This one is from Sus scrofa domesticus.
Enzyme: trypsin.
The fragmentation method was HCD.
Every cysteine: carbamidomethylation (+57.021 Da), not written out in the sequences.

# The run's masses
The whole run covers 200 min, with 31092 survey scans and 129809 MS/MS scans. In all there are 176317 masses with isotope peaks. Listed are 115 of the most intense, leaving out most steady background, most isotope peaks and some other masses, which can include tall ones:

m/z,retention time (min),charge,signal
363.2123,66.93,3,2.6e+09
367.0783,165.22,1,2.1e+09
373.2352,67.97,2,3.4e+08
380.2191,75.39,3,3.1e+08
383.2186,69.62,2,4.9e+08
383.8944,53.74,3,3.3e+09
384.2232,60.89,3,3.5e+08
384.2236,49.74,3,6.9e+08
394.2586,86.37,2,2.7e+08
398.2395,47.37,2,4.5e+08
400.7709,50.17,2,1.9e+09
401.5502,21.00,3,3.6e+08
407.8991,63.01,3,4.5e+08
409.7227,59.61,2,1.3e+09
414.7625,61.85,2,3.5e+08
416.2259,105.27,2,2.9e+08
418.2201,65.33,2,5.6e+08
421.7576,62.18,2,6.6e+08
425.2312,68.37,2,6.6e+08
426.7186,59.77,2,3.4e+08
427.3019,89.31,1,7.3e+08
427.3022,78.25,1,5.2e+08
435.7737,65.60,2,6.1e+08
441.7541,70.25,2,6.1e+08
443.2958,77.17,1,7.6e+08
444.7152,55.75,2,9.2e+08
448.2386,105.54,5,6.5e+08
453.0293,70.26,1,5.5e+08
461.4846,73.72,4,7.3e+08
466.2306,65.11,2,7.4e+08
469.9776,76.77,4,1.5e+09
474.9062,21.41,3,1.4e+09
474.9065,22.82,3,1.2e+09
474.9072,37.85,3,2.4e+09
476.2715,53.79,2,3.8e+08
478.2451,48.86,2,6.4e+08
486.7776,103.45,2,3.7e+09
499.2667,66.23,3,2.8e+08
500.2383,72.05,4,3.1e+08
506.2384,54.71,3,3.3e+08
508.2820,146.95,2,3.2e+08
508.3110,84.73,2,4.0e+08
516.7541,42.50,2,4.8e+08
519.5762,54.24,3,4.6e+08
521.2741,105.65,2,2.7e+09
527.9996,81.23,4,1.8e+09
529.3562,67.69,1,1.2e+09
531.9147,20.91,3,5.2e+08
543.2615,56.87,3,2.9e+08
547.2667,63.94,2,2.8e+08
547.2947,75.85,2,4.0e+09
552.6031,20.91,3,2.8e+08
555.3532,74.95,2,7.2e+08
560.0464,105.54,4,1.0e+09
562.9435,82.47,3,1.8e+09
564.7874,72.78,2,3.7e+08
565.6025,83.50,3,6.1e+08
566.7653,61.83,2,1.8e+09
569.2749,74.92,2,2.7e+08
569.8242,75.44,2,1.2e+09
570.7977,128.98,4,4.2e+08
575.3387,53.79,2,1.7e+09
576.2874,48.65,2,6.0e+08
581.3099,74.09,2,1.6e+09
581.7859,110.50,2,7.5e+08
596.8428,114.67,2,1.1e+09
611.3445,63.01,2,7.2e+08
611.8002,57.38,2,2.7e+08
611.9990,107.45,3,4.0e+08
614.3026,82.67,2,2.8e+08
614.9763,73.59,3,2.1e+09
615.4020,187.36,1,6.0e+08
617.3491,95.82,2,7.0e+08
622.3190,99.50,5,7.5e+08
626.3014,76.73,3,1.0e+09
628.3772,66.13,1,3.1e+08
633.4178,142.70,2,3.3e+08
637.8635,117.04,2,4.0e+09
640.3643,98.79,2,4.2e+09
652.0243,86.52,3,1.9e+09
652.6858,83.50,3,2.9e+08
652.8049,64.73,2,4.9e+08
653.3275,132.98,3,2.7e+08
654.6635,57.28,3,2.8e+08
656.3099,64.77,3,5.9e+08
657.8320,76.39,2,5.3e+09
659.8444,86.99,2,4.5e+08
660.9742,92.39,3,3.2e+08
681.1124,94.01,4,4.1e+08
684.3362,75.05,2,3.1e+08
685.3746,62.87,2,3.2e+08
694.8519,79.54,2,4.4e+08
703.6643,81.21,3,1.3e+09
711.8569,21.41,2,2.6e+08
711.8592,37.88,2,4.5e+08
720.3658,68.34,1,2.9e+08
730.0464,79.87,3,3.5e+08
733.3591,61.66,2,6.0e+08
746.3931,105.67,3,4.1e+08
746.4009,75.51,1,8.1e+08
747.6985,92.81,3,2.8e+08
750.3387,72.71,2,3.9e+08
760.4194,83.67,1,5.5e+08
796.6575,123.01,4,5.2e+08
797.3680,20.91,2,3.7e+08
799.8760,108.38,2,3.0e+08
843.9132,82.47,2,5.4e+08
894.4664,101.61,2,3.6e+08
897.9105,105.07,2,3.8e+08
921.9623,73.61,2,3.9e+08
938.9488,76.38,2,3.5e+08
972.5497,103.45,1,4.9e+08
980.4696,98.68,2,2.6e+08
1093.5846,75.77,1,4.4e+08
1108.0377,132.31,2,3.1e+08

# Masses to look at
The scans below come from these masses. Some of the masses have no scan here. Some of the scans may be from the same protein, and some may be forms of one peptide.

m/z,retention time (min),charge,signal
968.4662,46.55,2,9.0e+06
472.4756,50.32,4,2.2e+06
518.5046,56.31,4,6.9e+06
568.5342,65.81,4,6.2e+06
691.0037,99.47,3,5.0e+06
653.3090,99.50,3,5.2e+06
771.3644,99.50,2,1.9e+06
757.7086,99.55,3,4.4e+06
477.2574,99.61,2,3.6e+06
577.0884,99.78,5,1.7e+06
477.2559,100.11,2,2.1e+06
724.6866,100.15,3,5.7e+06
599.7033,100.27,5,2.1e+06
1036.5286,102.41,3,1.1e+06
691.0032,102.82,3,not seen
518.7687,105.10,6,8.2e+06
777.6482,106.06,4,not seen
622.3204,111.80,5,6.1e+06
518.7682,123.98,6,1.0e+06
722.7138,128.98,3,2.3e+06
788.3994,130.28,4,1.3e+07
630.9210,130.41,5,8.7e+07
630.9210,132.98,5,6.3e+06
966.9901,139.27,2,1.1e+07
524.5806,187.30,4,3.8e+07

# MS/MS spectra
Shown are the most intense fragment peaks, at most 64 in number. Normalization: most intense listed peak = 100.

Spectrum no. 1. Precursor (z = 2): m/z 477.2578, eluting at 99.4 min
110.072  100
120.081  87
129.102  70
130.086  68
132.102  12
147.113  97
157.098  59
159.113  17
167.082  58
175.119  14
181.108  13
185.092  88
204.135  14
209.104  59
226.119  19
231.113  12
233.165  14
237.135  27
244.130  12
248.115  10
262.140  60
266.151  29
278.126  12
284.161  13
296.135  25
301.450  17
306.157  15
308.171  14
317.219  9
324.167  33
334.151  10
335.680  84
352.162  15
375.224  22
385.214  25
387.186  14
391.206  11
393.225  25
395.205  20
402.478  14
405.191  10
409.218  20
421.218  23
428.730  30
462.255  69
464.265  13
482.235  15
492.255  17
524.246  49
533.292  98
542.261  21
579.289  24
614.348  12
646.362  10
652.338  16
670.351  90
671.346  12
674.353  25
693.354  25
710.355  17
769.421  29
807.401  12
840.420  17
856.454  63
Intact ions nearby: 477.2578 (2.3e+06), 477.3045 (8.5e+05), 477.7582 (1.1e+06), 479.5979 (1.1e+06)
Peptide: PSVHASLDK
Confidence: 99%
Protein: Hemoglobin subunit alpha (HBA, P01965) (or a close relative)
Marked peaks: 110.07 immonium H | 533.29 y5 | 147.11 y1 | 670.35 y6 | 185.09 b2 | 335.68 y6++ | 129.10 y1-H2O | 462.26 y4 | 130.09 y1-NH3 | 856.45 y8 | 262.14 y2 | 209.10 int. HA | 157.10 a2 | 167.08 b2-H2O | 324.17 int. SVH | 428.73 y8++ | 266.15 b3-H2O | 769.42 y7 | 237.14 int. VH | 385.21 y7++ | 393.23 a4 | 296.14 int. HAS | 579.29 b6 | 421.22 b4 | 375.22 y3 | 395.21 int. SVHA | 409.22 int. HASL | 492.26 b5 | 652.34 y6-H2O | 306.16 int. SVH-H2O | 308.17 int. VHA | 387.19 int. ASLD | 464.27 a5 | 181.11 int. HA-CO | 284.16 b3 | 278.13 int. HAS-H2O | 807.40 b8 | 244.13 y2-H2O

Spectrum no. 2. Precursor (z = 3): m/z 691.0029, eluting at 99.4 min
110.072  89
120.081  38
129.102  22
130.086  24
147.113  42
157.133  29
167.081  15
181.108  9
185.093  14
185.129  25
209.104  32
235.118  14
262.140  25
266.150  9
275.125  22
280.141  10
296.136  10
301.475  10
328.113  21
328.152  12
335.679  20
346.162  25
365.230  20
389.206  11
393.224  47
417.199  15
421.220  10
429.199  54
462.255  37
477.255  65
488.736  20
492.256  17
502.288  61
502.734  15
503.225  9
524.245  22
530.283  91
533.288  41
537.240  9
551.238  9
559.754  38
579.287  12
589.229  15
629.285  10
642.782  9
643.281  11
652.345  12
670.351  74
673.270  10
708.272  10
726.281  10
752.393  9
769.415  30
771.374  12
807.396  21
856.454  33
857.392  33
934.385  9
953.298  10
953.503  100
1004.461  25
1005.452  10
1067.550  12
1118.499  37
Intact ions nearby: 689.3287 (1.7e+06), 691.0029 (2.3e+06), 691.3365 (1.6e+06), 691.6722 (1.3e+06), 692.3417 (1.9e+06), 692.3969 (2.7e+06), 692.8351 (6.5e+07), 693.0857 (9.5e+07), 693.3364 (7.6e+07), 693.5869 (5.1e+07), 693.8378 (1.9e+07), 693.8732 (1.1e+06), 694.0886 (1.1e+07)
Against scan 1, the neutral mass is about 1117.49 Da heavier. Recurring here: scan 1's y1, y2, y4, y5, y6, y6++, y7 and y8.
Peptide: LAAHHPDDFNPSVHASLDK
Confidence: 99%
Protein: Hemoglobin subunit alpha (HBA, P01965) (or a close relative)
Marked peaks: 953.50 y9 | 530.28 b5 | 110.07 immonium H | 670.35 y6 | 477.26 y9++ | 502.29 a5 | 429.20 b8++ | 393.22 b4 | 147.11 y1 | 533.29 y5 | 120.08 immonium F | 559.75 b10++ | 462.26 y4 | 1118.50 b10 | 857.39 b8 | 856.45 y8 | 209.10 int. AH | 769.42 y7 | 157.13 a2 | 1004.46 b9 | 262.14 y2 | 346.16 int. AHH | 185.13 b2 | 130.09 y1-NH3 | 129.10 y1-H2O | 275.13 int. HH | 328.11 int. PDD | 365.23 a4 | 335.68 y6++ | 492.26 int. PSVHA | 502.73 b9++ | 167.08 int. PS-H2O | 417.20 int. AAHH | 589.23 int. PDDFN | 185.09 int. PS | 235.12 int. HP | 579.29 int. PSVHAS | 652.35 y6-H2O | 771.37 y14++ | 1067.55 y10 | 643.28 b12-NH3++ | 296.14 int. HAS | 421.22 int. PSVH | 280.14 int. AAH | 181.11 int. AH-CO | 551.24 b10-NH3++ | 752.39 y7-NH3

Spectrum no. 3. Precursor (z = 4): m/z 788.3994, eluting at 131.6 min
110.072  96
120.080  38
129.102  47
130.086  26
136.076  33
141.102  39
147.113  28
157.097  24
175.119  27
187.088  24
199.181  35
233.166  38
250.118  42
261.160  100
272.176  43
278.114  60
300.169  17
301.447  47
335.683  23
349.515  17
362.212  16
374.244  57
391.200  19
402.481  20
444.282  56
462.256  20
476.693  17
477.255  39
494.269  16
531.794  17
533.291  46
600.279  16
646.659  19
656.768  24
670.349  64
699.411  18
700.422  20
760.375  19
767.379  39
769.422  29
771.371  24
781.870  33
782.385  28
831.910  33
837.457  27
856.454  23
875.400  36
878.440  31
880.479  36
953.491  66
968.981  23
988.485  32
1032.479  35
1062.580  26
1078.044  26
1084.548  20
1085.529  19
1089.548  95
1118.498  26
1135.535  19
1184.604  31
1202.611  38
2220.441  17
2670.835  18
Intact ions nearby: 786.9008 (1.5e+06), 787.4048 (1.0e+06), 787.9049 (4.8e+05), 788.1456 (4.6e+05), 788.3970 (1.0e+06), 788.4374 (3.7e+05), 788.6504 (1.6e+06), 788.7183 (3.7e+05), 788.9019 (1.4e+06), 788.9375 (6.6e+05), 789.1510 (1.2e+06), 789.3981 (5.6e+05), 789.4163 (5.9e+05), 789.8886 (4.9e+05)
Peptide: [+43.0058]-LLSHCLLVTLAAHHPDDFNPSVHASLDK
Confidence: 40%
Protein: Hemoglobin subunit alpha (HBA, P01965) (or a close relative), if the peptide is right
Marked peaks: 110.07 immonium H | 953.49 y9 | 670.35 y6 | 129.10 a1 | 533.29 y5 | 767.38 b6 | 477.26 y9++ | 120.08 immonium F | 880.48 b7 | 769.42 y7 | 147.11 y1 | 1062.58 b9-H2O | 130.09 y1-NH3 | 157.10 b1 | 771.37 y14++ | 335.68 y6++ | 968.98 b17++ | 856.45 y8 | 462.26 y4 | 531.79 b9-H2O++ | 494.27 b4

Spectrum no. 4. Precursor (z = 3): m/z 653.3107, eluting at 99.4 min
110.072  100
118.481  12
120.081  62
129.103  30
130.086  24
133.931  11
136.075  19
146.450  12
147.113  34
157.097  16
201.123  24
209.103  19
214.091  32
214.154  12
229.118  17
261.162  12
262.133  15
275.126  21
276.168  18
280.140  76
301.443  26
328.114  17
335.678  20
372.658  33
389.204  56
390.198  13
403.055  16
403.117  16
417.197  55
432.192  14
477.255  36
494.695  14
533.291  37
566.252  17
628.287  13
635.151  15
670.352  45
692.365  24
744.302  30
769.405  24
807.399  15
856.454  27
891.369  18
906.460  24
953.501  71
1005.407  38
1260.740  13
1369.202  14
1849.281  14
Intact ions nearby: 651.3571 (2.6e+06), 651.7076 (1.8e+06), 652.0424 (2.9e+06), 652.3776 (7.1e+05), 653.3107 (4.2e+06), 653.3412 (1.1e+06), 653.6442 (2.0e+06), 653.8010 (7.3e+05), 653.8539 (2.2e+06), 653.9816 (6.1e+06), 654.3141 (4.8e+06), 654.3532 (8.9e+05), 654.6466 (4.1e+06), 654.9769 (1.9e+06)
Compared with scan 2, this peptide measures about 113.08 Da lighter. The two peak together, so the shorter may have broken off the longer in the ion source. The peaks in common include scan 2's y1, y5, y6, y6++, y8, y9 and y9++. Moved by the same mass, divided by the ion's charge: scan 2's b4 to 280.14 (b3 here), b5 to 417.20 (b4 here), b8 to 744.30 (b7 here), b8++ to 372.66 (b7++ here), b9 to 891.37 (b8 here).
Peptide: AAHHPDDFNPSVHASLDK
Confidence: 99%
Protein: Hemoglobin subunit alpha (HBA, P01965) (or a close relative)
Marked peaks: 110.07 immonium H | 280.14 b3 | 953.50 y9 | 120.08 immonium F | 389.20 a4 | 417.20 b4 | 670.35 y6 | 1005.41 b9 | 533.29 y5 | 477.26 y9++ | 147.11 y1 | 372.66 b7++ | 744.30 b7 | 129.10 y1-H2O | 856.45 y8 | 130.09 y1-NH3 | 201.12 int. SL | 275.13 int. HH | 335.68 y6++ | 209.10 b4++ | 891.37 b8 | 328.11 int. PDD | 229.12 int. LD | 262.13 b3-H2O | 494.70 b9-NH3++

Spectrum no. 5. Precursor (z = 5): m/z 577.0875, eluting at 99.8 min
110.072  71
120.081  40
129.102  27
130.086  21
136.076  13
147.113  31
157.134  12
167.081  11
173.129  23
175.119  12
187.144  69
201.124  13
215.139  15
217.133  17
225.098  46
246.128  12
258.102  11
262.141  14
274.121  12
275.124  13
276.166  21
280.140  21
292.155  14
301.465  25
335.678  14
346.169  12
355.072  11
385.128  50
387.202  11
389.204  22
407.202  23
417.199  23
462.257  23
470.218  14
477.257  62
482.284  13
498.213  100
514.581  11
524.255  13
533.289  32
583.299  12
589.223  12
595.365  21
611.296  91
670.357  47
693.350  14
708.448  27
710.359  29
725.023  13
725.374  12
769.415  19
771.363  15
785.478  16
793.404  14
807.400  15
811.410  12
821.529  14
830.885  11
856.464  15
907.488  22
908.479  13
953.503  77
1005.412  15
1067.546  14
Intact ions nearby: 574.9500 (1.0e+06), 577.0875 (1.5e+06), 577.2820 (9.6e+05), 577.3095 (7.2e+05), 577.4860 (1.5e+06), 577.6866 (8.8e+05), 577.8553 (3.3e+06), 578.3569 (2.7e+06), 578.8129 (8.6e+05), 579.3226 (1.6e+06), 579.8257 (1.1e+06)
Compared with scan 2, this peptide measures about 810.41 Da heavier. Recurring here: scan 2's y6, y6++, y7, y8, y9, y9++, y10 and y14++.
Peptide: SHCLLVTLAAHHPDDFNPSVHASLDK
Confidence: 99%
Protein: Hemoglobin subunit alpha (HBA, P01965) (or a close relative)
Marked peaks: 498.21 b4 | 611.30 b5 | 953.50 y9 | 110.07 immonium H | 187.14 int. TL-CO | 477.26 y9++ | 385.13 b3 | 670.36 y6 | 225.10 b2 | 120.08 immonium F | 533.29 y5 | 147.11 y1 | 710.36 b6 | 129.10 y1-H2O | 417.20 int. AAHH | 173.13 int. VT-CO | 462.26 y4 | 280.14 int. AAH | 130.09 y1-NH3 | 769.42 y7 | 856.46 y8 | 771.36 y14++ | 215.14 int. TL | 807.40 b22+++ | 335.68 y6++ | 793.40 b7-H2O | 1067.55 y10 | 470.22 a4 | 262.14 y2 | 275.12 int. HH | 201.12 int. VT | 589.22 int. PDDFN | 811.41 b7 | 583.30 a5 | 246.13 int. CL-CO | 274.12 int. CL | 830.89 y15-H2O++ | 514.58 y14+++

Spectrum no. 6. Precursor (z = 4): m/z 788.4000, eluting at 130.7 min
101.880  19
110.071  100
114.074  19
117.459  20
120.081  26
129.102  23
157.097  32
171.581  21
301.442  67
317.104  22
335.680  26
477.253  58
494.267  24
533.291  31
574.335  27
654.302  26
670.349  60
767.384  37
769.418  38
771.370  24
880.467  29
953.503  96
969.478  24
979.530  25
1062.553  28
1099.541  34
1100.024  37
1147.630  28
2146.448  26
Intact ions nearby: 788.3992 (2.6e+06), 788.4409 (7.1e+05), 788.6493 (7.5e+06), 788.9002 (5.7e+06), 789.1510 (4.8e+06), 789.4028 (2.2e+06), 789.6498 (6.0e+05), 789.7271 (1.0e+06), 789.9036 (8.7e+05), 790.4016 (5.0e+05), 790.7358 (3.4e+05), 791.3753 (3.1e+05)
Peptide: [+43.0058]-LLSHCLLVTLAAHHPDDFNPSVHASLDK
Confidence: 40%
Protein: Hemoglobin subunit alpha (HBA, P01965) (or a close relative), if the peptide is right
Marked peaks: 110.07 immonium H | 953.50 y9 | 670.35 y6 | 477.25 y9++ | 769.42 y7 | 767.38 b6 | 1099.54 b19++ | 157.10 b1 | 533.29 y5 | 880.47 b7 | 335.68 y6++ | 120.08 immonium F | 654.30 b5 | 979.53 b8 | 494.27 b4 | 771.37 y14++ | 129.10 a1

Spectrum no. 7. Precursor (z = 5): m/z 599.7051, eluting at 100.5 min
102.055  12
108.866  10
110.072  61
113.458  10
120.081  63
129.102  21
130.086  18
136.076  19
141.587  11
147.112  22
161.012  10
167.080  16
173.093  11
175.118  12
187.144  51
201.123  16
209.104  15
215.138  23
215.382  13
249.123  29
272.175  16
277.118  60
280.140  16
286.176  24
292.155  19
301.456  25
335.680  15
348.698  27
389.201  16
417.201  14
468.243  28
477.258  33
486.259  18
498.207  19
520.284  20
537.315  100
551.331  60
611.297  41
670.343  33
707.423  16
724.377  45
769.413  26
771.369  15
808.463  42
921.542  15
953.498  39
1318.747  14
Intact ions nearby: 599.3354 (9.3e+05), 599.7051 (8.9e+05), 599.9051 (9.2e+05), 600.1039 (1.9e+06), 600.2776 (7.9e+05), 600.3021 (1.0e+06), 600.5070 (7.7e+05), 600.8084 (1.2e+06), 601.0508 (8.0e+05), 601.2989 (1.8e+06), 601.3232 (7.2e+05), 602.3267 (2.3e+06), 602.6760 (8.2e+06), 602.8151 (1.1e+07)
Relative to scan 5, the neutral mass is about 113.09 Da heavier. The peaks in common include scan 5's y1, y6, y6++, y7, y9, y9++ and y14++. Moved by the same mass: scan 5's b3 to 498.21 (b4 here), b4 to 611.30 (b5 here), b5 to 724.38 (b6 here).
Peptide: LSHCLLVTLAAHHPDDFNPSVHASLDK
Confidence: 90%
Protein: Hemoglobin subunit alpha (HBA, P01965) (or a close relative)
Marked peaks: 120.08 immonium F | 110.07 immonium H | 724.38 b6 | 611.30 b5 | 953.50 y9 | 670.34 y6 | 477.26 y9++ | 468.24 y9-H2O++ | 769.41 y7 | 286.18 int. TLA | 147.11 y1 | 129.10 y1-H2O | 498.21 b4 | 130.09 y1-NH3 | 201.12 b2 | 280.14 int. AAH | 335.68 y6++ | 771.37 y14++ | 417.20 int. AAHH

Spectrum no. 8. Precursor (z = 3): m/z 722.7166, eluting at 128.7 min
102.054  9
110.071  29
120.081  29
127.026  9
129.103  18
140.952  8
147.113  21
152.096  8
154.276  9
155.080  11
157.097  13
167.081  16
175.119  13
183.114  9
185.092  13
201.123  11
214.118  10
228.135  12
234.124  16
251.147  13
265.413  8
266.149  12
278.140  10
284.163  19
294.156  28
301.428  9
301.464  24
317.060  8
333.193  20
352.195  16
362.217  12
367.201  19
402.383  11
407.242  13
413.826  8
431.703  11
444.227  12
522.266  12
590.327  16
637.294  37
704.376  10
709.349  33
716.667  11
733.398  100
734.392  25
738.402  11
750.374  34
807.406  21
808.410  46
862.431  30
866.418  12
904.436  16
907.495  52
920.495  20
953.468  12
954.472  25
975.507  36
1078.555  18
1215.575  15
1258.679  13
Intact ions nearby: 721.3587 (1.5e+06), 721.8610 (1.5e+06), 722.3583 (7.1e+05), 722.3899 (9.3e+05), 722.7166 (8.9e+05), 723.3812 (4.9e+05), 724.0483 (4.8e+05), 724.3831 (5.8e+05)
Peptide: VGHLDDLPGALSALSDLHAHK
Confidence: 99%
Protein: Hemoglobin subunit alpha (HBA, P01965) (or a close relative)
Marked peaks: 637.29 b6 | 975.51 b10 | 750.37 b7 | 110.07 immonium H | 294.16 b3 | 807.41 y7 | 147.11 y1 | 920.50 y8 | 1078.56 y10 | 129.10 a2 | 904.44 b9 | 407.24 b4 | 157.10 b2 | 522.27 b5

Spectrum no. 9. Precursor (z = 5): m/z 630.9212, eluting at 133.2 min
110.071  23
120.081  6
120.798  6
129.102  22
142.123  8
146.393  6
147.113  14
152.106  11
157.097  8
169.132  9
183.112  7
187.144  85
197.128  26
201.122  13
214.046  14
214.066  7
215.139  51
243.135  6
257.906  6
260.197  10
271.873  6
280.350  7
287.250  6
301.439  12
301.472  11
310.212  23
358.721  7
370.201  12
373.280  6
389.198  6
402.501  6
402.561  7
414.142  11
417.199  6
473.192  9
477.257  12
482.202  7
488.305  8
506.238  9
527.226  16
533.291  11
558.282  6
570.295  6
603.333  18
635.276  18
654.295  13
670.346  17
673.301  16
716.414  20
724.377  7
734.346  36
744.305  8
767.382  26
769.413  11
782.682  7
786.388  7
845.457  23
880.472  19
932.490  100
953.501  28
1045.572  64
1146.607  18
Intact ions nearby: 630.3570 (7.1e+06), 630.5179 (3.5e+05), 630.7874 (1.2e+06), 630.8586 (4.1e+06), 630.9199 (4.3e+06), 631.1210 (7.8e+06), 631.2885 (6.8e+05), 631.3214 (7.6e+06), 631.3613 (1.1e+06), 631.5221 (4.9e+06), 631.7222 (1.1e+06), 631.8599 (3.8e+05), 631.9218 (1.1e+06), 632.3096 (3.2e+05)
Peptide: [+43.0058]-LLSHCLLVTLAAHHPDDFNPSVHASLDK
Confidence: 35%
Protein: Hemoglobin subunit alpha (HBA, P01965) (or a close relative), if the peptide is right
Marked peaks: 953.50 y9 | 767.38 b6 | 110.07 immonium H | 129.10 a1 | 880.47 b7 | 670.35 y6 | 147.11 y1 | 654.30 b5 | 477.26 y9++ | 769.41 y7 | 533.29 y5 | 157.10 b1 | 417.20 int. AAHH | 120.08 immonium F

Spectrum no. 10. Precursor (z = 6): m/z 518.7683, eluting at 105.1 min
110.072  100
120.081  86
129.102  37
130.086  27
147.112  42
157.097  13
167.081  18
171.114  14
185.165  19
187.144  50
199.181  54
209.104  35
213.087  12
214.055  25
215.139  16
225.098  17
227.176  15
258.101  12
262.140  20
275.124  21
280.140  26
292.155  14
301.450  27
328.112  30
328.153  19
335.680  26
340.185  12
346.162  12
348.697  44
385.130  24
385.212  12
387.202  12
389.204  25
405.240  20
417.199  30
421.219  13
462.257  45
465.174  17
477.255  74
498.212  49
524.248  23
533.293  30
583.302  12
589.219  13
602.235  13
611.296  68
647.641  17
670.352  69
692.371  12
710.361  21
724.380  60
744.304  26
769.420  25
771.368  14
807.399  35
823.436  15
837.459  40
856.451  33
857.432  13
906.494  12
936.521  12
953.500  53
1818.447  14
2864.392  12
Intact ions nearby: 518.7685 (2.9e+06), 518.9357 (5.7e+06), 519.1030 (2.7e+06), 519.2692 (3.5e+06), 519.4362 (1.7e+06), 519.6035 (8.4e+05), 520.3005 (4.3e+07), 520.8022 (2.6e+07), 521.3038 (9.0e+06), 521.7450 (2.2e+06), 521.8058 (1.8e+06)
Against scan 7, the neutral mass is about 113.08 Da heavier. Shared peaks include that scan's y1, y6, y6++, y7, y9, y9++ and y14++. Shifted by that mass: scan 7's b4 to 611.30 (b5 here), b5 to 724.38 (b6 here), b6 to 837.46 (b7 here).
Peptide: LLSHCLLVTLAAHHPDDFNPSVHASLDK
Confidence: 99%
Protein: Hemoglobin subunit alpha (HBA, P01965) (or a close relative)
Marked peaks: 110.07 immonium H | 120.08 immonium F | 477.26 y9++ | 670.35 y6 | 611.30 b5 | 724.38 b6 | 199.18 a2 | 953.50 y9 | 187.14 int. TL-CO | 498.21 int. LSHC | 462.26 y4 | 147.11 y1 | 837.46 b7 | 129.10 y1-H2O | 209.10 int. AH | 856.45 y8 | 328.11 int. PDD | 417.20 int. AAHH | 533.29 y5 | 130.09 y1-NH3 | 335.68 y6++ | 280.14 int. AAH | 769.42 y7 | 385.13 int. SHC | 275.12 int. HH | 262.14 y2 | 225.10 int. SH | 465.17 int. HPDD | 215.14 int. TL | 227.18 b2 | 771.37 y14++ | 421.22 int. PSVH | 385.21 y7++ | 2864.39 y26-NH3 | 346.16 int. AHH | 583.30 a5 | 213.09 int. PD | 936.52 b8

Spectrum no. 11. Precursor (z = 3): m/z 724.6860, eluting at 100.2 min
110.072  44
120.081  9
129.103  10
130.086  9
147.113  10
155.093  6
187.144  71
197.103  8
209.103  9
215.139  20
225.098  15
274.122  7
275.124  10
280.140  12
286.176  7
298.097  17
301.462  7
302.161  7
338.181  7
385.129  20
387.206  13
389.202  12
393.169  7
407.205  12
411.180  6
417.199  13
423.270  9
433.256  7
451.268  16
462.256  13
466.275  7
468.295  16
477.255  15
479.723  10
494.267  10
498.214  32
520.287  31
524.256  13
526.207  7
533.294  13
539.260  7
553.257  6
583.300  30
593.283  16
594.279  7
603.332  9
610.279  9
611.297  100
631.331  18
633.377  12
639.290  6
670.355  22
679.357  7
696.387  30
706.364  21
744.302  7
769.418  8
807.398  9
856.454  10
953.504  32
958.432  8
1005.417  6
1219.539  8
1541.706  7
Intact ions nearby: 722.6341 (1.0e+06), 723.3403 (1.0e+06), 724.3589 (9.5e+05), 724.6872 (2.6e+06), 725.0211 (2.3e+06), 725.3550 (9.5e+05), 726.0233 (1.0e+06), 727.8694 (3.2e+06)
Compared with scan 2, the neutral mass is about 101.05 Da heavier. The peaks in common include that scan's y1, y4, y5, y6, y7, y8, y9 and y9++. Shifted by that mass, divided by the ion's charge: that scan's b2 to 286.18 (b3 here), b4 to 494.27 (b5 here), b5 to 631.33 (b6 here), b8 to 958.43 (b9 here), b8++ to 479.72 (b9++ here).
Peptide: TLAAHHPDDFNPSVHASLDK
Confidence: 99%
Protein: Hemoglobin subunit alpha (HBA, P01965) (or a close relative)
Marked peaks: 187.14 a2 | 110.07 immonium H | 953.50 y9 | 670.36 y6 | 215.14 b2 | 631.33 b6 | 477.26 y9++ | 533.29 y5 | 462.26 y4 | 417.20 int. AAHH | 280.14 int. AAH | 479.72 b9++ | 856.45 y8 | 129.10 y1-H2O | 147.11 y1 | 494.27 b5 | 603.33 a6 | 130.09 y1-NH3 | 120.08 immonium F | 610.28 b11++ | 958.43 b9 | 769.42 y7 | 1219.54 b11 | 466.28 a5 | 286.18 b3 | 1541.71 y14 | 553.26 b10++

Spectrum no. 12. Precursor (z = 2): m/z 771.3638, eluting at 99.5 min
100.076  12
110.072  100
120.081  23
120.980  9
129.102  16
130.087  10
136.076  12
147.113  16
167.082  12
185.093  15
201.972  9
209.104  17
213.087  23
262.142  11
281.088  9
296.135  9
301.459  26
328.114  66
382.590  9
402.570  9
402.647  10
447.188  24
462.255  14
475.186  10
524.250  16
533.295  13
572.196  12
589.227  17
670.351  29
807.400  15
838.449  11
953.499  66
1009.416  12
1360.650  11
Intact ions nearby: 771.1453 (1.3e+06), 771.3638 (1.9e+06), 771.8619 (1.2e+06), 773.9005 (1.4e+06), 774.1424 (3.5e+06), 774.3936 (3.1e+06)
Relative to scan 4, this peptide measures about 416.20 Da lighter. The two peak together, so the shorter may have broken off the longer in the ion source. Recurring here: scan 4's y1, y5, y6 and y9. Shifted by that mass: scan 4's b7 to 328.11 (b3 here).
Peptide: PDDFNPSVHASLDK
Confidence: 99%
Protein: Hemoglobin subunit alpha (HBA, P01965) (or a close relative)
Marked peaks: 110.07 immonium H | 953.50 y9 | 328.11 b3 | 670.35 y6 | 447.19 a4 | 213.09 b2 | 120.08 immonium F | 209.10 int. HA | 589.23 b5 | 147.11 y1 | 129.10 y1-H2O | 185.09 a2 | 462.26 y4 | 533.30 y5 | 572.20 b5-NH3 | 262.14 y2 | 838.45 y8-H2O | 130.09 y1-NH3 | 475.19 b4 | 296.14 int. HAS

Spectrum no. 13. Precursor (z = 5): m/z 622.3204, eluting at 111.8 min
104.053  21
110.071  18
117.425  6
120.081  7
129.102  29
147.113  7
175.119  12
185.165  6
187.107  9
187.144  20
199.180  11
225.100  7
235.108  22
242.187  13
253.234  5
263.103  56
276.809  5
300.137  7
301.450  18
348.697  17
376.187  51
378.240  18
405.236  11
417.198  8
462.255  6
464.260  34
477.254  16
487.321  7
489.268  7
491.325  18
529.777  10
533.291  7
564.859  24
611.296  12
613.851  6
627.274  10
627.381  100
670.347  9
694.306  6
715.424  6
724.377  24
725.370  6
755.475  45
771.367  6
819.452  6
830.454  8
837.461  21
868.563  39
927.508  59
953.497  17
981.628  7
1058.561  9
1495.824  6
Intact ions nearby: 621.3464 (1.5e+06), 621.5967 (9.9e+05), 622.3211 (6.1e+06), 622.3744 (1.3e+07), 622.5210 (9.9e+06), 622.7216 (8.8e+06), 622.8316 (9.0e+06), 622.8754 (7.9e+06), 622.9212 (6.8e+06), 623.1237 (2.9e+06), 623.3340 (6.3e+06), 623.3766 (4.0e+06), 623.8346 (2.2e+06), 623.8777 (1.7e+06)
The same neutral mass as scan 10, in a different charge state, but 7 min later. The peaks in common include scan 10's b7, y1, y4, y5, y6, y9, y9++ and y14++.
Peptide: LLSHCLLVTLAAHHPDDFNPSVHASLDK
Confidence: 90%
Protein: Hemoglobin subunit alpha (HBA, P01965) (or a close relative)
Marked peaks: 129.10 y1-H2O | 724.38 b6 | 837.46 b7 | 110.07 immonium H | 953.50 y9 | 477.25 y9++ | 611.30 b5 | 199.18 a2 | 670.35 y6 | 120.08 immonium F | 147.11 y1 | 533.29 y5 | 771.37 y14++ | 819.45 b7-H2O | 462.26 y4

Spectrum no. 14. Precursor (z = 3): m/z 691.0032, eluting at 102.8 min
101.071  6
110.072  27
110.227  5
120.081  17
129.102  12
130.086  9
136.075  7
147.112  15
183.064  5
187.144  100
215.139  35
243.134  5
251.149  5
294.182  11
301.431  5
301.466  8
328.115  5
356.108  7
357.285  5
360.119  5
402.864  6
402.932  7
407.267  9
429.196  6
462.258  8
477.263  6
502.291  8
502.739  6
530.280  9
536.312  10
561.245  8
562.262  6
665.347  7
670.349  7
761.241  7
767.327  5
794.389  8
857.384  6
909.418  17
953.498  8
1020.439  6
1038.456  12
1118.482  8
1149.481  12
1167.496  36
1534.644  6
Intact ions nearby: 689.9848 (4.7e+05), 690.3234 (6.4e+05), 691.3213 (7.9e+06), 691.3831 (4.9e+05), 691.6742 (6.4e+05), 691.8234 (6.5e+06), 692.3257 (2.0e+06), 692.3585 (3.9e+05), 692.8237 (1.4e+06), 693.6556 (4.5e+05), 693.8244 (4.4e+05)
Same precursor as scan 2, but 3 min later. Shared peaks include that scan's b5, b8, b8++, b10, y1, y4, y6 and y9.
Peptide: LAAHHPDDFNPSVHASLDK
Confidence: 90%
Protein: Hemoglobin subunit alpha (HBA, P01965) (or a close relative)
Marked peaks: 110.07 immonium H | 120.08 immonium F | 147.11 y1 | 129.10 y1-H2O | 530.28 b5 | 130.09 y1-NH3 | 1118.48 b10 | 953.50 y9 | 462.26 y4 | 670.35 y6 | 429.20 b8++ | 857.38 b8

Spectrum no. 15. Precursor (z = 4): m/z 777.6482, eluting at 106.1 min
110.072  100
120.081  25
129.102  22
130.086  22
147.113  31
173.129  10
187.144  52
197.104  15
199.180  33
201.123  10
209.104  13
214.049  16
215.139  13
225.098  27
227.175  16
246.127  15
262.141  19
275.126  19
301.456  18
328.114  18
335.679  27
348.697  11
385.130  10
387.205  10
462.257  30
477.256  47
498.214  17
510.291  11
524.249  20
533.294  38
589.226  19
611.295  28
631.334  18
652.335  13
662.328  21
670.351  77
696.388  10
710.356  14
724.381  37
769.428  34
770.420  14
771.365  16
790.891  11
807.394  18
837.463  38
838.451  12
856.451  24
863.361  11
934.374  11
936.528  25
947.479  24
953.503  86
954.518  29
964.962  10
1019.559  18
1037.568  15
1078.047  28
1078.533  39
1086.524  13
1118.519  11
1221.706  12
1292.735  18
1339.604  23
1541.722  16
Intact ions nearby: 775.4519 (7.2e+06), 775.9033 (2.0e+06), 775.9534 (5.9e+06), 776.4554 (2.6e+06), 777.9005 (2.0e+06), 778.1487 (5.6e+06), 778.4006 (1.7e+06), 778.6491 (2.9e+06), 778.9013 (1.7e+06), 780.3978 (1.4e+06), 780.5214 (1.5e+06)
The same neutral mass as scan 13, in a different charge state, but 6 min earlier. The peaks in common include scan 13's b7, y1, y4, y5, y6, y9, y9++ and y14++.
Peptide: LLSHCLLVTLAAHHPDDFNPSVHASLDK
Confidence: 99%
Protein: Hemoglobin subunit alpha (HBA, P01965) (or a close relative)
Marked peaks: 110.07 immonium H | 953.50 y9 | 670.35 y6 | 187.14 int. TL-CO | 477.26 y9++ | 837.46 b7 | 533.29 y5 | 724.38 b6 | 199.18 a2 | 147.11 y1 | 462.26 y4 | 611.30 b5 | 1078.05 b19++ | 225.10 int. SH | 335.68 y6++ | 936.53 b8 | 120.08 immonium F | 947.48 b17++ | 856.45 y8 | 130.09 y1-NH3 | 129.10 y1-H2O | 589.23 int. PDDFN | 262.14 y2 | 275.13 int. HH | 1019.56 b9-H2O | 1292.74 b12 | 328.11 int. PDD | 498.21 int. LSHC | 771.37 y14++ | 227.18 b2 | 1541.72 y14 | 197.10 int. SH-CO | 652.34 y6-H2O | 215.14 int. TL | 1086.52 y20++ | 209.10 int. AH | 1221.71 b11 | 510.29 b9-H2O++ | 387.21 int. CLL | 201.12 int. LS | 696.39 a6 | 385.13 int. SHC | 173.13 int. LS-CO

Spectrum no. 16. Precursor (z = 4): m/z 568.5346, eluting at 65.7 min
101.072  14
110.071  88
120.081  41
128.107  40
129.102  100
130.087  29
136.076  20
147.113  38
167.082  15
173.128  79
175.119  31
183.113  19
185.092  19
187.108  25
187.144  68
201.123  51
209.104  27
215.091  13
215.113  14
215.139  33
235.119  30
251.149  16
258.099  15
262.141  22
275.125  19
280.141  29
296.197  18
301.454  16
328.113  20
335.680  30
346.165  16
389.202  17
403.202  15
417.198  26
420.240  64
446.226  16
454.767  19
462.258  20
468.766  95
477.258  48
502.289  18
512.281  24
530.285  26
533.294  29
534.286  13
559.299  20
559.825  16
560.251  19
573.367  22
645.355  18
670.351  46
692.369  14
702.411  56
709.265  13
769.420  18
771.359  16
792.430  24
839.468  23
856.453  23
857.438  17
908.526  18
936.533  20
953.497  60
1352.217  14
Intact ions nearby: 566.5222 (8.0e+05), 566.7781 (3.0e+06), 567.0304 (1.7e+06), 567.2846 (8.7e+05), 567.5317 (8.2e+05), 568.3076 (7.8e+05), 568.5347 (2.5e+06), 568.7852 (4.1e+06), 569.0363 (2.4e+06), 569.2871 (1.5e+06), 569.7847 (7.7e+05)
Relative to scan 11, this peptide measures about 99.07 Da heavier. The peaks in common include that scan's y1, y4, y5, y6, y7, y8, y9 and y9++.
Peptide: VTLAAHHPDDFNPSVHASLDK
Confidence: 99%
Protein: Hemoglobin subunit alpha (HBA, P01965) (or a close relative)
Marked peaks: 129.10 y1-H2O | 110.07 immonium H | 173.13 a2 | 953.50 y9 | 201.12 b2 | 477.26 y9++ | 670.35 y6 | 120.08 immonium F | 147.11 y1 | 335.68 y6++ | 533.29 y5 | 130.09 y1-NH3 | 280.14 int. AAH | 417.20 int. AAHH | 856.45 y8 | 262.14 y2 | 462.26 y4 | 328.11 int. PDD | 183.11 b2-H2O | 296.20 b3-H2O | 769.42 y7 | 346.17 int. AHH | 771.36 y14++ | 534.29 y10++

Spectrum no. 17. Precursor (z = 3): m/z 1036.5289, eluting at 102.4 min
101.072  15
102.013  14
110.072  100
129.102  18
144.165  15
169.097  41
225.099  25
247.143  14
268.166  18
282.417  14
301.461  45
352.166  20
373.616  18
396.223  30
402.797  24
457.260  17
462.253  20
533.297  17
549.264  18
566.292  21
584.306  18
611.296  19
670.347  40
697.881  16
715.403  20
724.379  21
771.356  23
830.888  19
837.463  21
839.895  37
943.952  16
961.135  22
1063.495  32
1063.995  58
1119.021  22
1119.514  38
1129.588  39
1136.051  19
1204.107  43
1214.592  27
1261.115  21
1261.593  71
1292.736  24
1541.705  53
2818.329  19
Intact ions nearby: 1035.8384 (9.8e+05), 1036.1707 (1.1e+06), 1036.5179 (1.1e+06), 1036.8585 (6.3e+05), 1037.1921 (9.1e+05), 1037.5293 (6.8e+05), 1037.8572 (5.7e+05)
The same neutral mass as scan 13, in a different charge state, but 9 min earlier. The peaks in common include scan 13's b5, b6, b7, y4, y5, y6 and y14++.
Peptide: LLSHCLLVTLAAHHPDDFNPSVHASLDK
Confidence: 90%
Protein: Hemoglobin subunit alpha (HBA, P01965) (or a close relative)
Marked peaks: 110.07 immonium H | 1541.71 y14 | 670.35 y6 | 839.90 y15++ | 1292.74 b12 | 771.36 y14++ | 961.14 y26+++ | 837.46 b7 | 724.38 b6 | 715.40 b13++ | 462.25 y4 | 611.30 b5 | 830.89 y15-H2O++ | 1136.05 y21++ | 129.10 y1-H2O | 533.30 y5 | 943.95 y17++

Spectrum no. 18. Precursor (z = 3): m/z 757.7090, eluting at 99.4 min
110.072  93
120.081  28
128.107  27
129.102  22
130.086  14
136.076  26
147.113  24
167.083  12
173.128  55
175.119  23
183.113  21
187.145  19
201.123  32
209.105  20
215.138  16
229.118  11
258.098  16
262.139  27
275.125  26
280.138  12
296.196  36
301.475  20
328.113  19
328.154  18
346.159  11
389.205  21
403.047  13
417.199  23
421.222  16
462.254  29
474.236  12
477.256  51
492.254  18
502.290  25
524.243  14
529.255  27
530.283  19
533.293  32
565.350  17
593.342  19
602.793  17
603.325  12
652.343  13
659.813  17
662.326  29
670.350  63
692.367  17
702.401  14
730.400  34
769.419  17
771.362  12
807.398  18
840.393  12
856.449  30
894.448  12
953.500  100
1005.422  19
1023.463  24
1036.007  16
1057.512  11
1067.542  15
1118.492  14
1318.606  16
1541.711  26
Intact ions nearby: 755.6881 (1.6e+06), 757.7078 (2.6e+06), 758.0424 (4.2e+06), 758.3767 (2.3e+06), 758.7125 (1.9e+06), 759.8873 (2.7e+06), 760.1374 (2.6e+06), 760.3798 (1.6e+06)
The same neutral mass as scan 16, in a different charge state, but 34 min later. Shared peaks include that scan's y4, y5, y6, y7, y8, y9, y9++ and y14++.
Peptide: VTLAAHHPDDFNPSVHASLDK
Confidence: 99%
Protein: Hemoglobin subunit alpha (HBA, P01965) (or a close relative)
Marked peaks: 953.50 y9 | 110.07 immonium H | 670.35 y6 | 173.13 a2 | 477.26 y9++ | 296.20 b3-H2O | 730.40 b7 | 201.12 b2 | 533.29 y5 | 856.45 y8 | 462.25 y4 | 120.08 immonium F | 529.26 b10++ | 262.14 y2 | 275.13 int. HH | 1541.71 y14 | 147.11 y1 | 417.20 int. AAHH | 129.10 y1-H2O | 183.11 b2-H2O | 209.11 int. AH | 593.34 b6 | 187.15 int. TL-CO | 328.11 int. PDD | 492.25 int. PSVHA | 769.42 y7 | 659.81 b12++ | 602.79 b11++ | 1036.01 y19++ | 1318.61 b12 | 215.14 int. TL | 1067.54 y10 | 130.09 y1-NH3 | 702.40 a7 | 652.34 y6-H2O | 771.36 y14++ | 280.14 int. AAH | 1057.51 b10 | 346.16 int. AHH | 229.12 int. LD

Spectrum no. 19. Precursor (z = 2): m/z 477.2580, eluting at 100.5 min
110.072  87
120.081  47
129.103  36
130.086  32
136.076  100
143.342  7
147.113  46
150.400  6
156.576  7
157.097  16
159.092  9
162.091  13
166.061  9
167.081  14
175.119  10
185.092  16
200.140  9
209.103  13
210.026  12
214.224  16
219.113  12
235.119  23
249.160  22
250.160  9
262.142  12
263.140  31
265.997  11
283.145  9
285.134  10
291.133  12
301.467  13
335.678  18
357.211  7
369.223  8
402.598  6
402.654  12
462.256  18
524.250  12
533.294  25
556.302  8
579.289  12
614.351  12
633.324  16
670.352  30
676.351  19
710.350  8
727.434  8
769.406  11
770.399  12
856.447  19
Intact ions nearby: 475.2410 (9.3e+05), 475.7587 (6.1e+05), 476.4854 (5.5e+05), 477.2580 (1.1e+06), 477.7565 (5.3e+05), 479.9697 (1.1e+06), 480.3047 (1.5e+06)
The same precursor as scan 1. The peaks in common include scan 1's b6, y1, y2, y4, y5, y6, y6++ and y8.
Peptide: PSVHASLDK
Confidence: 99%
Protein: Hemoglobin subunit alpha (HBA, P01965) (or a close relative)
Marked peaks: 110.07 immonium H | 147.11 y1 | 129.10 y1-H2O | 130.09 y1-NH3 | 670.35 y6 | 533.29 y5 | 856.45 y8 | 335.68 y6++ | 462.26 y4 | 157.10 a2 | 185.09 b2 | 167.08 b2-H2O | 262.14 y2 | 579.29 b6 | 357.21 y3-H2O

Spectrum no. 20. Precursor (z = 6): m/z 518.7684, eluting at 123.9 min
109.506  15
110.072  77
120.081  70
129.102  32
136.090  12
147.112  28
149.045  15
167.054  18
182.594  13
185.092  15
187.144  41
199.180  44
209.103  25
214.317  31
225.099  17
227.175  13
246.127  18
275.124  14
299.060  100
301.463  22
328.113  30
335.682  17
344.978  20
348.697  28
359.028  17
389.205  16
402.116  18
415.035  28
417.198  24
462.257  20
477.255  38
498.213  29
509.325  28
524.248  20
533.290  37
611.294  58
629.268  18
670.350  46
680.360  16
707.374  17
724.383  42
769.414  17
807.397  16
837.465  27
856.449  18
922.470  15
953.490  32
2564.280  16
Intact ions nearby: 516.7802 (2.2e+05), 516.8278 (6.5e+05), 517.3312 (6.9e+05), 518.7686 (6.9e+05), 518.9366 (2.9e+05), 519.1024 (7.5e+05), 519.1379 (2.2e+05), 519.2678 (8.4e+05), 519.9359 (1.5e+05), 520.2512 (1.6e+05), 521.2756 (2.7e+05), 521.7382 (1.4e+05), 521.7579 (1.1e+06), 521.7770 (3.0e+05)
Same precursor as scan 10, but 19 min later. The peaks in common include that scan's y4, y5, y6, y6++, y7, y8, y9 and y9++.
Peptide: LLSHCLLVTLAAHHPDDFNPSVHASLDK
Confidence: 90%
Protein: Hemoglobin subunit alpha (HBA, P01965) (or a close relative)
Marked peaks: 110.07 immonium H | 120.08 immonium F | 611.29 b5 | 670.35 y6 | 199.18 a2 | 724.38 b6 | 477.26 y9++ | 533.29 y5 | 129.10 y1-H2O | 953.49 y9 | 328.11 int. PDD | 498.21 int. LSHC | 147.11 y1 | 837.47 b7 | 209.10 int. AH | 417.20 int. AAHH | 462.26 y4 | 856.45 y8 | 769.41 y7 | 225.10 int. SH | 335.68 y6++ | 185.09 int. PS | 275.12 int. HH | 227.18 b2

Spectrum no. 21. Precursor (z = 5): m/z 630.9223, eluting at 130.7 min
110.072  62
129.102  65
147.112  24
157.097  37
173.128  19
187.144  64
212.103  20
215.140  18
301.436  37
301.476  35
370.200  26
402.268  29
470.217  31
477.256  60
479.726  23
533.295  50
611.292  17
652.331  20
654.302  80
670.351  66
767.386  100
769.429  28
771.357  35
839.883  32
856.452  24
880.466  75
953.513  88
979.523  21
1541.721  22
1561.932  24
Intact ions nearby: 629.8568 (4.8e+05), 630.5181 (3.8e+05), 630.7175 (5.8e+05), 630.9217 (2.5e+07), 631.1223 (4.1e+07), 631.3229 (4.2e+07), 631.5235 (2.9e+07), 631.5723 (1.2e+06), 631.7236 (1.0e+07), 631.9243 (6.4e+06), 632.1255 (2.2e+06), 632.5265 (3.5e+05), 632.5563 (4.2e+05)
Peptide: [+43.0058]-LLSHCLLVTLAAHHPDDFNPSVHASLDK
Confidence: 40%
Protein: Hemoglobin subunit alpha (HBA, P01965) (or a close relative), if the peptide is right
Marked peaks: 767.39 b6 | 953.51 y9 | 654.30 b5 | 880.47 b7 | 670.35 y6 | 129.10 a1 | 187.14 int. TL-CO | 110.07 immonium H | 477.26 y9++ | 533.30 y5 | 157.10 b1 | 771.36 y14++ | 147.11 y1 | 856.45 y8 | 1541.72 y14 | 212.10 int. NP | 215.14 int. TL

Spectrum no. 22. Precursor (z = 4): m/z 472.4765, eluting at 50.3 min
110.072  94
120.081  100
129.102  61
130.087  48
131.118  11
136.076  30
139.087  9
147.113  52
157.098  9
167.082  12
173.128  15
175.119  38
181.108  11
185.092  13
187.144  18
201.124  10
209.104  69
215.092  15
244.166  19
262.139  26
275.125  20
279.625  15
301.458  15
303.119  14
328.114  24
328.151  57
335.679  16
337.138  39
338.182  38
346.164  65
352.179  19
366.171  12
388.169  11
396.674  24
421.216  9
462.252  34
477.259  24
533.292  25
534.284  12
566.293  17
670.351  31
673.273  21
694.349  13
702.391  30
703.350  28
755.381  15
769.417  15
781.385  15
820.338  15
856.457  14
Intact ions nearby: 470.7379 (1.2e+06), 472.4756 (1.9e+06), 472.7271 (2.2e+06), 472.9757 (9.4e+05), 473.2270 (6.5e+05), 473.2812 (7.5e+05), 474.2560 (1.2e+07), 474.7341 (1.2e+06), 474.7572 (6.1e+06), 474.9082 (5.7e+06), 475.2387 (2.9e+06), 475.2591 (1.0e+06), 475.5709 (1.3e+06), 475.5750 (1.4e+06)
Compared with scan 4, this peptide measures about 71.03 Da lighter. Shared peaks include that scan's y1, y5, y6, y6++, y8 and y9++. Shifted by that mass, divided by the ion's charge: scan 4's b3 to 209.10 (b2 here), b4 to 346.16 (b3 here), b7 to 673.27 (b6 here), b7++ to 337.14 (b6++ here), b8 to 820.34 (b7 here).
Peptide: AHHPDDFNPSVHASLDK
Confidence: 99%
Protein: Hemoglobin subunit alpha (HBA, P01965) (or a close relative)
Marked peaks: 120.08 immonium F | 110.07 immonium H | 209.10 b2 | 346.16 b3 | 129.10 y1-H2O | 328.15 b3-H2O | 147.11 y1 | 130.09 y1-NH3 | 337.14 b6++ | 462.25 y4 | 670.35 y6 | 262.14 y2 | 533.29 y5 | 328.11 int. PDD | 477.26 y9++ | 673.27 b6 | 275.13 int. HH | 335.68 y6++ | 279.63 b5++ | 769.42 y7 | 820.34 b7 | 173.13 int. SL-CO | 856.46 y8 | 185.09 int. PS | 534.28 y10++ | 167.08 int. PS-H2O | 181.11 a2 | 201.12 int. SL | 157.10 int. PS-CO

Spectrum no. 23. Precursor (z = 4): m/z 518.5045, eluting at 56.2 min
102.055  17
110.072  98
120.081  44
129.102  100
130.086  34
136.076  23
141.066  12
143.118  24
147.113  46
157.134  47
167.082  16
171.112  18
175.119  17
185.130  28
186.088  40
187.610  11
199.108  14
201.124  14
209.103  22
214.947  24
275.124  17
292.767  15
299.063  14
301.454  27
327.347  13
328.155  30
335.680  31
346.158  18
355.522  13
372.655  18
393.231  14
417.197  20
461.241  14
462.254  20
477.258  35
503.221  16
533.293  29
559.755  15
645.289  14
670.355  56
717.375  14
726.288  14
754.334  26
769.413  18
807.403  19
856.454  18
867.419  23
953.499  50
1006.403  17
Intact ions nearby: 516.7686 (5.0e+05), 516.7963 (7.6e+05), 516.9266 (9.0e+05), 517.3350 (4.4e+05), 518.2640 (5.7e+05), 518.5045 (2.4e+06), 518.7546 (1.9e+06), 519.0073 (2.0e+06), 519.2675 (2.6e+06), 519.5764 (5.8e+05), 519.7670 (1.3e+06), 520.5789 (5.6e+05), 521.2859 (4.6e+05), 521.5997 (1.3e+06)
The same neutral mass as scan 14, at another charge, but 47 min earlier. Recurring here: scan 14's y1, y4, y6 and y9.
Peptide: LAAHHPDDFNPSVHASLDK
Confidence: 99%
Protein: Hemoglobin subunit alpha (HBA, P01965) (or a close relative)
Marked peaks: 129.10 y1-H2O | 110.07 immonium H | 670.36 y6 | 953.50 y9 | 157.13 a2 | 147.11 y1 | 120.08 immonium F | 477.26 y9++ | 130.09 y1-NH3 | 335.68 y6++ | 533.29 y5 | 185.13 b2 | 209.10 int. AH | 462.25 y4 | 417.20 int. AAHH | 769.41 y7 | 856.45 y8 | 275.12 int. HH | 559.76 b10++ | 201.12 int. SL | 393.23 b4

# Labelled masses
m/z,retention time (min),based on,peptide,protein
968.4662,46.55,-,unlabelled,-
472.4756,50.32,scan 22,AHHPDDFNPSVHASLDK,HBA (or a close relative)
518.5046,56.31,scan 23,LAAHHPDDFNPSVHASLDK,HBA (or a close relative)
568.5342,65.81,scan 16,VTLAAHHPDDFNPSVHASLDK,HBA (or a close relative)
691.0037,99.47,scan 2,LAAHHPDDFNPSVHASLDK,HBA (or a close relative)
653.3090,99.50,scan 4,AAHHPDDFNPSVHASLDK,HBA (or a close relative)
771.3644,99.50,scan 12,PDDFNPSVHASLDK,HBA (or a close relative)
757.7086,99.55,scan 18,VTLAAHHPDDFNPSVHASLDK,HBA (or a close relative)
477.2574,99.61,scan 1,PSVHASLDK,HBA (or a close relative)
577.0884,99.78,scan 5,SHCLLVTLAAHHPDDFNPSVHASLDK,HBA (or a close relative)
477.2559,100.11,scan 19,PSVHASLDK,HBA (or a close relative)
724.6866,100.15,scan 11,TLAAHHPDDFNPSVHASLDK,HBA (or a close relative)
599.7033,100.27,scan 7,LSHCLLVTLAAHHPDDFNPSVHASLDK,HBA (or a close relative)
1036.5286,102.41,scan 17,LLSHCLLVTLAAHHPDDFNPSVHASLDK,HBA (or a close relative)
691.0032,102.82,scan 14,LAAHHPDDFNPSVHASLDK,HBA (or a close relative)
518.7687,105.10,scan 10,LLSHCLLVTLAAHHPDDFNPSVHASLDK,HBA (or a close relative)
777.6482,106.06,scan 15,LLSHCLLVTLAAHHPDDFNPSVHASLDK,HBA (or a close relative)
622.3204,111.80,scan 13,LLSHCLLVTLAAHHPDDFNPSVHASLDK,HBA (or a close relative)
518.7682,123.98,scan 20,LLSHCLLVTLAAHHPDDFNPSVHASLDK,HBA (or a close relative)
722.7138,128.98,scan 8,VGHLDDLPGALSALSDLHAHK,HBA (or a close relative)
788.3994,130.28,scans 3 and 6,[+43.0058]-LLSHCLLVTLAAHHPDDFNPSVHASLDK (only a guess),"HBA (or a close relative), if the peptide is right"
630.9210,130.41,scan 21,[+43.0058]-LLSHCLLVTLAAHHPDDFNPSVHASLDK (only a guess),"HBA (or a close relative), if the peptide is right"
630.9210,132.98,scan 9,[+43.0058]-LLSHCLLVTLAAHHPDDFNPSVHASLDK (only a guess),"HBA (or a close relative), if the peptide is right"
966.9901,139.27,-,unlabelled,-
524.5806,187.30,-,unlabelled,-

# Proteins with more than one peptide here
- Scans 1, 2, 4, 5, 7, 8, 10, 11, 12, 13, 14, 15, 16, 17, 18, 19, 20, 22 and 23: 11 peptides of Hemoglobin subunit alpha (HBA, P01965). These scans cover residues 70-90 and 100-127 of its 141 residues. Scans 3, 6, 9 and 21 may belong here too.